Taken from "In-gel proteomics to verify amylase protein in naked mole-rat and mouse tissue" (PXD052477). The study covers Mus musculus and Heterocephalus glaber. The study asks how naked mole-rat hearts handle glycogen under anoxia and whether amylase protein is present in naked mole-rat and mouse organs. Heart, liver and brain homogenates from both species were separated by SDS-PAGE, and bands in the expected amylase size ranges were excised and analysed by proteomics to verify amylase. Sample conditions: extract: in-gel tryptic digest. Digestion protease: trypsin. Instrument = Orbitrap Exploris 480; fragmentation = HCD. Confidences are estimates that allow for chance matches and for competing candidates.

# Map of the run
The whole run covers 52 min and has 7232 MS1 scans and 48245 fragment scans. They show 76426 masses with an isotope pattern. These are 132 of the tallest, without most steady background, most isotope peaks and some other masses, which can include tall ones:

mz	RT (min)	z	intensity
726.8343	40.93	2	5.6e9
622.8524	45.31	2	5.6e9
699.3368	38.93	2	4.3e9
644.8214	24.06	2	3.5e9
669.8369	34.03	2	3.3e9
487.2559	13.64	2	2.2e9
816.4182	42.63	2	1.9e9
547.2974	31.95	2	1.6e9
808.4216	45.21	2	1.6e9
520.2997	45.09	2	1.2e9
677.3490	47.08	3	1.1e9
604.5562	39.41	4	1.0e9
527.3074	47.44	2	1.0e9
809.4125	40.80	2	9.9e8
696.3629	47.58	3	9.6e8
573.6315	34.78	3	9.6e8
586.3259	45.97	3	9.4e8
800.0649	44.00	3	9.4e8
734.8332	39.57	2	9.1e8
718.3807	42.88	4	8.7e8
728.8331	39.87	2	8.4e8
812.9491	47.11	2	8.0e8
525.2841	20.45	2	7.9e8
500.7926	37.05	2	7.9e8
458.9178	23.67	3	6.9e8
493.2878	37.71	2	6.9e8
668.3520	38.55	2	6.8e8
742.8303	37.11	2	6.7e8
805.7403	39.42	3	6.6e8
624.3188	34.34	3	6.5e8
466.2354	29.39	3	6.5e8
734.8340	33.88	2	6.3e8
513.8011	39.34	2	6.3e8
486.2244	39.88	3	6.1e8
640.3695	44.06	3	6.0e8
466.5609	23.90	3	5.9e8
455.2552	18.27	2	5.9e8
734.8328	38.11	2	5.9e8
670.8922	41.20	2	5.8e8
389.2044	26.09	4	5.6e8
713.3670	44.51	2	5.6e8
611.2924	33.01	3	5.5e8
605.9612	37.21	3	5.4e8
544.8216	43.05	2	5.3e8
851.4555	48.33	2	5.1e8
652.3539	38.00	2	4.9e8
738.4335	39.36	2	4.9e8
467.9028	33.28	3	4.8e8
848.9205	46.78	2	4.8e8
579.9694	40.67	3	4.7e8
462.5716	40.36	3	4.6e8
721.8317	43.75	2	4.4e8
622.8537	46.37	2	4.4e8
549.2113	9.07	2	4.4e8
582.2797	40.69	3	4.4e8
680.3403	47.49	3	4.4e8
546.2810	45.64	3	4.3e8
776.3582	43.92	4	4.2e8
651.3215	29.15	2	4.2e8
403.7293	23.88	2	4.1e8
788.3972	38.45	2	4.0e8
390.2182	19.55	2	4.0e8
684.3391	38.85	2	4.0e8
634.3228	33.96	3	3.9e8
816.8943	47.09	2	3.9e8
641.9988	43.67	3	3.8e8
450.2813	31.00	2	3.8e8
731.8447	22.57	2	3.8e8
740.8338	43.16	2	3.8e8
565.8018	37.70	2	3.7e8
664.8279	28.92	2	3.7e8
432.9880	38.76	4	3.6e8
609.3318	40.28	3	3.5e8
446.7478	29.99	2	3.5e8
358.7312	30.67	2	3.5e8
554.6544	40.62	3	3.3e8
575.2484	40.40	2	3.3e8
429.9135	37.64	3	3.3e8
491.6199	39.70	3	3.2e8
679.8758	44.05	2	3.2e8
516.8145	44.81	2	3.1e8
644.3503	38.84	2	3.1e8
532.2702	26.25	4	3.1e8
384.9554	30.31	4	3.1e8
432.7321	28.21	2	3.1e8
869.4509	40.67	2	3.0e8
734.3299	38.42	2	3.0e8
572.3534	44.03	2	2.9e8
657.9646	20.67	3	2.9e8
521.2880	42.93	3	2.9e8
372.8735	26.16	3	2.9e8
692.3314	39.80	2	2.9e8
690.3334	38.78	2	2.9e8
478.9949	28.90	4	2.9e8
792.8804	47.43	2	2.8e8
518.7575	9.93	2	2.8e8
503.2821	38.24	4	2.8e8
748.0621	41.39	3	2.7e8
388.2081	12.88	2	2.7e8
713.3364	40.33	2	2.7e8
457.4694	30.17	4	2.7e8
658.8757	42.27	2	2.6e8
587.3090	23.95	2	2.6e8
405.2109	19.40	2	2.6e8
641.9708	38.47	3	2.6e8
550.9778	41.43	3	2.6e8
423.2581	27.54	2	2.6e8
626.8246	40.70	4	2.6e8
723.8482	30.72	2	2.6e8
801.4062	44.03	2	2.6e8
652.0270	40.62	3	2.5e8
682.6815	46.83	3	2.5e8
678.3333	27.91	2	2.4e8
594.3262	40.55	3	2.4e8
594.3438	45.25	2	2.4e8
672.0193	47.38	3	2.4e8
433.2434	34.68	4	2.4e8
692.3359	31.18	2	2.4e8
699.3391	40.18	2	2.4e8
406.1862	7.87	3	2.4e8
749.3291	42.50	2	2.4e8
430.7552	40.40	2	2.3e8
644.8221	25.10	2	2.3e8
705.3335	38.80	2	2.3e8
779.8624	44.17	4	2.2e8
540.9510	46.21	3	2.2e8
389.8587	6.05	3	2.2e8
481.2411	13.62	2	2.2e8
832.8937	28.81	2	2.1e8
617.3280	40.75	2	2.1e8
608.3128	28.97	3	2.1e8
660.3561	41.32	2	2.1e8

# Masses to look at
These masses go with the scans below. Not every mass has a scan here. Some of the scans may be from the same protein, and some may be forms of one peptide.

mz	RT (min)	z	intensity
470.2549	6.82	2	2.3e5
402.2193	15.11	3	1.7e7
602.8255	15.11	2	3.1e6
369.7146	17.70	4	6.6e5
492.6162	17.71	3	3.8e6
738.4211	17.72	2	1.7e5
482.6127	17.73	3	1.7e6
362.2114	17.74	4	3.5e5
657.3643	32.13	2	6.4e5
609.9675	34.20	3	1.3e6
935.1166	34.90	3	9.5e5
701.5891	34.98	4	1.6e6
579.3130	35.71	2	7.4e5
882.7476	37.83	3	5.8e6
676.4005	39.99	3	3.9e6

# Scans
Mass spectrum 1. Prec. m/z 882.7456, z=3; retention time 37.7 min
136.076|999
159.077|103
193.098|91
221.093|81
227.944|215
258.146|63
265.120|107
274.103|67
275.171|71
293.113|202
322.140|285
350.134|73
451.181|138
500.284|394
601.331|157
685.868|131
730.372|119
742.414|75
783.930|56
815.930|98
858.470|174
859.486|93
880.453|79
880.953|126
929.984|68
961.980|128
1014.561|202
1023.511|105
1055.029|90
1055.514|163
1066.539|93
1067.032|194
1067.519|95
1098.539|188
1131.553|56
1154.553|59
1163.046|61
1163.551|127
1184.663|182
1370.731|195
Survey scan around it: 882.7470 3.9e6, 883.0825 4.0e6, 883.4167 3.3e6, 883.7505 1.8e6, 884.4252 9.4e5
Proposed sequence: TGYESGEYEM(ox)LGEGLGVKETPQQK - 0.99
Fragment assignments:
136.076  immonium Y
159.077  b2
193.098  GY-CO internal
221.093  GY internal
258.146  y2-NH3
265.120  YE-CO internal
274.103  ESG internal
275.171  y2
293.113  YE internal
322.140  b3
350.134  GYE internal
451.181  b4
500.284  y4
601.331  y5
685.868  y13^2
730.372  y6
742.414  y14^2
783.930  y15-CH4SO^2
815.930  y15^2
858.470  y7
880.453  y16^2
880.953  y16^2+i
929.984  y17-CH4SO^2
961.980  y17^2
1014.561  y9
1098.539  y20^2
1163.046  y21^2
1163.551  y21^2+i
1184.663  y11
1370.731  y13

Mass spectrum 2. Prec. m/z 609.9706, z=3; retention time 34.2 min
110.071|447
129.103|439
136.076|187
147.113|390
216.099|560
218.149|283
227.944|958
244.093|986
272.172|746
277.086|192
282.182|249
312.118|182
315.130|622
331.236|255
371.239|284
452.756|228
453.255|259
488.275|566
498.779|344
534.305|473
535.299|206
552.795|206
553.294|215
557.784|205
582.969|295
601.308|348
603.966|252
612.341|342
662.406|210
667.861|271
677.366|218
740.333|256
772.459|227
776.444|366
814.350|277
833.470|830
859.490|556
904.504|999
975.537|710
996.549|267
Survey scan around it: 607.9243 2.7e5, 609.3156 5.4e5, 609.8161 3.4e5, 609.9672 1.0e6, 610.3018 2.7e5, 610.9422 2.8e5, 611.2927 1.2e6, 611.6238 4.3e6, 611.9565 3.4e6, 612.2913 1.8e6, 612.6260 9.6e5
Proposed sequence: QAEM(ox)EGAVHSIQAELAK - 0.90
Fragment assignments:
110.071  immonium H
129.103  y1-H2O
147.113  y1
218.149  y2
312.118  b3-NH3
331.236  y3
498.779  y9^2
603.966  precursor-H2O^3
612.341  y12^2
667.861  y13-H2O^2
740.333  b14-H2O^2
772.459  y7
859.490  y8
996.549  y9

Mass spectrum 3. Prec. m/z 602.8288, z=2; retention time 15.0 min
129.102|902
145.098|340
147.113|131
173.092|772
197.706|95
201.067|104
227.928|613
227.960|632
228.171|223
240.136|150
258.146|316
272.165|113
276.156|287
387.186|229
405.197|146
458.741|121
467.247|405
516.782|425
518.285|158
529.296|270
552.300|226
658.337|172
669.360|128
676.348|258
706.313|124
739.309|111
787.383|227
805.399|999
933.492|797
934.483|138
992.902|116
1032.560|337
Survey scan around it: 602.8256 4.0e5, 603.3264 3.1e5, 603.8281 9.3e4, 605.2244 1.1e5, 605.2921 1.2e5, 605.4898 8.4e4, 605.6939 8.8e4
Proposed sequence: TAVKESAIEEK - 0.99
Fragment assignments:
129.102  y1-H2O
145.098  a2
147.113  y1
173.092  b2
228.171  VK internal
258.146  y2-H2O
272.165  b3
276.156  y2
387.186  y3-H2O
405.197  y3
458.741  y8-NH3^2
467.247  y8^2
516.782  y9^2
518.285  y4
529.296  b5
552.300  y10^2
658.337  y6-H2O
669.360  b7-H2O
676.348  y6
787.383  y7-H2O
805.399  y7
933.492  y8
1032.560  y9

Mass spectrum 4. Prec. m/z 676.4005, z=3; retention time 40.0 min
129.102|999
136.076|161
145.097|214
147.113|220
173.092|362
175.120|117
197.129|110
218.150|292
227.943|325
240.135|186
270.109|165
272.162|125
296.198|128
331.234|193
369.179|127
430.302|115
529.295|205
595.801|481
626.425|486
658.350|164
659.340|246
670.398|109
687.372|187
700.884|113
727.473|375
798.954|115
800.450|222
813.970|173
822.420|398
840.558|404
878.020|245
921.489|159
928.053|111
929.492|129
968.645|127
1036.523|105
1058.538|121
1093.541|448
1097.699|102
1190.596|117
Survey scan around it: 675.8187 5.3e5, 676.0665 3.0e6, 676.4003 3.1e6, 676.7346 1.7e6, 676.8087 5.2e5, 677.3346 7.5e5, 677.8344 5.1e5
Proposed sequence: TAVKESAIEEKLTPVVLAK with an M+1 precursor - 0.99
Fragment assignments:
129.102  y1-H2O
145.097  a2
147.113  y1
173.092  b2
197.129  PV internal
218.150  y2
272.162  b3
296.198  PVV internal
331.234  y3
430.302  y4
529.295  b5
626.425  y6
670.398  precursor-NH3^3
687.372  b7
700.884  b13^2
727.473  y7
798.954  b15^2
800.450  b8
813.970  y15^2
840.558  y8
878.020  y16^2
929.492  b9
968.645  y9
1058.538  b10
1097.699  y10

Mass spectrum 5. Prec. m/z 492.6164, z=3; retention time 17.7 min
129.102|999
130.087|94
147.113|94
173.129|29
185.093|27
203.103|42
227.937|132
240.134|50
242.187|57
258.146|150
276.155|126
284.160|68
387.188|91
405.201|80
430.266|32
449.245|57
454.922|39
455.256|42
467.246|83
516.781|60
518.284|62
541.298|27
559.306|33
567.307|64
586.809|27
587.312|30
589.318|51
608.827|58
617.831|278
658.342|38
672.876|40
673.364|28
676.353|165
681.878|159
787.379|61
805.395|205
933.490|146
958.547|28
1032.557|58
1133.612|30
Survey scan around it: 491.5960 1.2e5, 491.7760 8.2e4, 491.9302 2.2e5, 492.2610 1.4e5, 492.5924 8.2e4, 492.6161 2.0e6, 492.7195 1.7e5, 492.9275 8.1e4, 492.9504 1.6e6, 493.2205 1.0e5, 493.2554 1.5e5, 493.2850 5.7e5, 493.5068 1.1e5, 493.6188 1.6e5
Proposed sequence: IKTTVKESAIEEK - 0.99
Fragment assignments:
129.102  y1-H2O
130.087  y1-NH3
147.113  y1
203.103  y3^2
242.187  b2
258.146  y2-H2O
276.155  y2
387.188  y3-H2O
405.201  y3
430.266  KTTV internal
454.922  y12^3
455.256  y12^3+i
467.246  y8^2
516.781  y9^2
518.284  y4
567.307  y10^2
589.318  y5
608.827  y11-H2O^2
617.831  y11^2
658.342  y6-H2O
672.876  y12-H2O^2
673.364  y12-NH3^2
676.353  y6
681.878  y12^2
787.379  y7-H2O
805.395  y7
933.490  y8
958.547  b9
1032.557  y9
1133.612  y10

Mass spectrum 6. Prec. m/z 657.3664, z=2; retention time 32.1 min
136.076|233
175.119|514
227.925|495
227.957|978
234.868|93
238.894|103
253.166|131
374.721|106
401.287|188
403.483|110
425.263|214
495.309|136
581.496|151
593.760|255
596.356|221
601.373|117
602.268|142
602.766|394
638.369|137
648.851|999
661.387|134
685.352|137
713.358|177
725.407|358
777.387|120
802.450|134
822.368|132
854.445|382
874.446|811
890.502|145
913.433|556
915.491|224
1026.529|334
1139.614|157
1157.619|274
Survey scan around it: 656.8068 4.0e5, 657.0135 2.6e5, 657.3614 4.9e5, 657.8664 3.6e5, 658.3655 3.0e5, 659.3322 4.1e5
Proposed sequence: RLEANEAELLR - 0.98
Fragment assignments:
175.119  y1
253.166  b2-NH3
401.287  y3
601.373  y5
648.851  precursor-NH3^2
713.358  b6
913.433  b8
915.491  y8
1026.529  b9
1139.614  b10
1157.619  y10
Likely also present: LRPQTYDLQESNVHLR (3+), giving y3 425.263, b5 596.356, y6 725.407, y7 854.445, b7 874.446

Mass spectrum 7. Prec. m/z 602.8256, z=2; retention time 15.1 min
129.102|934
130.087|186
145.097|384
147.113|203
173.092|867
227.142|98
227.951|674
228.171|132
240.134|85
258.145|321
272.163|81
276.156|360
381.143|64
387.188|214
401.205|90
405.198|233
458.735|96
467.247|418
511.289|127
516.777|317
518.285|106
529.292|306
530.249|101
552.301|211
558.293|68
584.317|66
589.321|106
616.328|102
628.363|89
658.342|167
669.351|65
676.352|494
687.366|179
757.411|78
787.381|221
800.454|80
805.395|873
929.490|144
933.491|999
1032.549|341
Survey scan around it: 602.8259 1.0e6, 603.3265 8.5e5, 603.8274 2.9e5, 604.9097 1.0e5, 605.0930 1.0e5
Same precursor as scan 3 and at about the same time. Shared peaks include that scan's y4, y6, y7, y8, y8^2, y9, y9^2 and y10^2.
Proposed sequence: TAVKESAIEEK - 0.99
Fragment assignments:
129.102  y1-H2O
130.087  y1-NH3
145.097  a2
147.113  y1
173.092  b2
228.171  VK internal
258.145  y2-H2O
272.163  b3
276.156  y2
387.188  y3-H2O
401.205  ESAI internal
405.198  y3
458.735  y8-NH3^2
467.247  y8^2
511.289  b5-H2O
516.777  y9^2
518.285  y4
529.292  b5
552.301  y10^2
589.321  y5
616.328  b6
658.342  y6-H2O
669.351  b7-H2O
676.352  y6
687.366  b7
787.381  y7-H2O
800.454  b8
805.395  y7
929.490  b9
933.491  y8
1032.549  y9

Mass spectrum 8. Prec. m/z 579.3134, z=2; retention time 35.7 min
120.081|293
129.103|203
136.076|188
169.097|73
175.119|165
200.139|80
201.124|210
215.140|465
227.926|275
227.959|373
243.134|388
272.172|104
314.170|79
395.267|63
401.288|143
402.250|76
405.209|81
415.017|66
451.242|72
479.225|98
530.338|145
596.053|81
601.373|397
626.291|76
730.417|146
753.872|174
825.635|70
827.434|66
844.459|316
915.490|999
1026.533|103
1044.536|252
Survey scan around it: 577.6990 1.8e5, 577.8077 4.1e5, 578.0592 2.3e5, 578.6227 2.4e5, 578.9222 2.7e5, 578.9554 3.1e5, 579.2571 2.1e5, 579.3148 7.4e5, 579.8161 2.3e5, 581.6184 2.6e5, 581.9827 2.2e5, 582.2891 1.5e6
Relative to scan 6, the neutral mass is about 156.11 Da lighter. The peaks in common include scan 6's y1, y3, y5 and y8.
Proposed sequence: LEANEAELLR - 0.99
Fragment assignments:
175.119  y1
215.140  a2
243.134  b2
314.170  b3
401.288  y3
530.338  y4
601.373  y5
730.417  y6
827.434  y7-NH3
844.459  y7
915.490  y8
1026.533  y9-H2O
1044.536  y9

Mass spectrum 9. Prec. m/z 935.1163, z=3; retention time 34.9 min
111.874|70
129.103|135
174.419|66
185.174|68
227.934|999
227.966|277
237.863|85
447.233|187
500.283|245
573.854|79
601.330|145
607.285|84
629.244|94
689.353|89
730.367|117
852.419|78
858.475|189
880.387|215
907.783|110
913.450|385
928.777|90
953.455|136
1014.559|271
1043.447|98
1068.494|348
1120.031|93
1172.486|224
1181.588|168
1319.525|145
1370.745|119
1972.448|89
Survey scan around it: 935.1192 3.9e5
Proposed sequence: RTGYESGEYEM(ox)LGEGLGVKETPQQK with an M+1 precursor - 0.90
Fragment assignments:
129.103  y1-H2O
500.283  y4
601.330  y5
607.285  b5
730.367  y6
858.475  y7
880.387  b8
913.450  precursor-CH4SO^3
928.777  precursor-H2O^3
953.455  y17-NH3^2
1014.559  y9
1043.447  b9
1172.486  b10
1319.525  b11
1370.745  y13

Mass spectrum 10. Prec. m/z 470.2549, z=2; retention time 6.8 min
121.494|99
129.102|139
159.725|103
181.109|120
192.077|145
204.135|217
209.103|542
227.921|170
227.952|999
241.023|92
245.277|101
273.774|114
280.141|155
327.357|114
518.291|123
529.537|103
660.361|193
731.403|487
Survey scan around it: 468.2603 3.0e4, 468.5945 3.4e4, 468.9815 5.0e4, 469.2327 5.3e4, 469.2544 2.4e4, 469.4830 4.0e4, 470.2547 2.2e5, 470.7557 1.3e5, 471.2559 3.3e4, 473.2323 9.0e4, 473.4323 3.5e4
Proposed sequence: AHAAAGGTVGK - 0.90
Fragment assignments:
129.102  y1-H2O
181.109  a2
204.135  y2
209.103  b2
280.141  b3
518.291  y6
660.361  y8
731.403  y9

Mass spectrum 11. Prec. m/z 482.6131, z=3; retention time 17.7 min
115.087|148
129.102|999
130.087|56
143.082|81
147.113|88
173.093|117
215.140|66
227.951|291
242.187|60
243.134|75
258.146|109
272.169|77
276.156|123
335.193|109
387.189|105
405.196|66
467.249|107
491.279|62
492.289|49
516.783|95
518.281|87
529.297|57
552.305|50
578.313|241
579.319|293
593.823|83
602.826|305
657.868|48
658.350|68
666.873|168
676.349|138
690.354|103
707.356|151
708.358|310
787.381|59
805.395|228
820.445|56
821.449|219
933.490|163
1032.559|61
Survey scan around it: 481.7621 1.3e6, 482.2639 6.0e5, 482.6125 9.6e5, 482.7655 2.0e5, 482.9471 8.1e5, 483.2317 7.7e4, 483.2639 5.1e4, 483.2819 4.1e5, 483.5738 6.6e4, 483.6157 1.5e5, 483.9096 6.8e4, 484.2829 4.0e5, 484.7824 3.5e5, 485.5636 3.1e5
Relative to scan 3, the neutral mass is about 241.17 Da heavier. The peaks in common include that scan's y4, y6, y7, y8, y8^2, y9, y9^2 and y10^2.
Proposed sequence: IKTAVKESAIEEK - 0.99
Fragment assignments:
129.102  y1-H2O
130.087  y1-NH3
147.113  y1
242.187  b2
258.146  y2-H2O
276.156  y2
387.189  y3-H2O
405.196  y3
467.249  y8^2
516.783  y9^2
518.281  y4
552.305  y10^2
593.823  y11-H2O^2
602.826  y11^2
657.868  y12-H2O^2
666.873  y12^2
676.349  y6
787.381  y7-H2O
805.395  y7
933.490  y8
1032.559  y9
Likely also present: AALESGVSTK (2+), giving b2 143.082, y3 335.193, y6 578.313, y7 707.356, y8 820.445

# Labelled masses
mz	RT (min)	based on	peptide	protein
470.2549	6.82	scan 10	AHAAAGGTVGK	Cavin1
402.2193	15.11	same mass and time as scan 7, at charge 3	TAVKESAIEEK	a variant or close relative of DCTN2
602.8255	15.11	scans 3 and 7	TAVKESAIEEK	a variant or close relative of DCTN2
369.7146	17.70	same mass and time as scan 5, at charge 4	IKTTVKESAIEEK	DCTN2
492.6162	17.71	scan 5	IKTTVKESAIEEK	DCTN2
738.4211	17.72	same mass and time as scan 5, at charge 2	IKTTVKESAIEEK	DCTN2
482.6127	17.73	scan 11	IKTAVKESAIEEK	a variant or close relative of DCTN2
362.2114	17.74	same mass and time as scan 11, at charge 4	IKTAVKESAIEEK	a variant or close relative of DCTN2
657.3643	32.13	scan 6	RLEANEAELLR	Cavin1
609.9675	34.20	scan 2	QAEM(ox)EGAVHSIQAELAK	Cavin1
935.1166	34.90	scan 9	RTGYESGEYEM(ox)LGEGLGVKETPQQK with an M+1 precursor	DCTN2
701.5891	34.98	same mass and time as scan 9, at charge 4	RTGYESGEYEM(ox)LGEGLGVKETPQQK with an M+1 precursor	DCTN2
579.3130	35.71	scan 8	LEANEAELLR	Cavin1
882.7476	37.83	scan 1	TGYESGEYEM(ox)LGEGLGVKETPQQK	DCTN2
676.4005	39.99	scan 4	TAVKESAIEEKLTPVVLAK with an M+1 precursor	a variant or close relative of DCTN2

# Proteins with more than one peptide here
- Scans 1, 3, 4, 5, 7, 9 and 11: 6 peptides of Dynactin subunit 2 (DCTN2, G5BED0, Heterocephalus glaber) or of its close relatives.
- Scans 2, 6, 8 and 10: 4 peptides of Polymerase I and transcript release factor (Cavin1, A0AAX6PT09, Heterocephalus glaber). These scans cover residues 80-96, 100-110 and 138-148 of its 391 residues.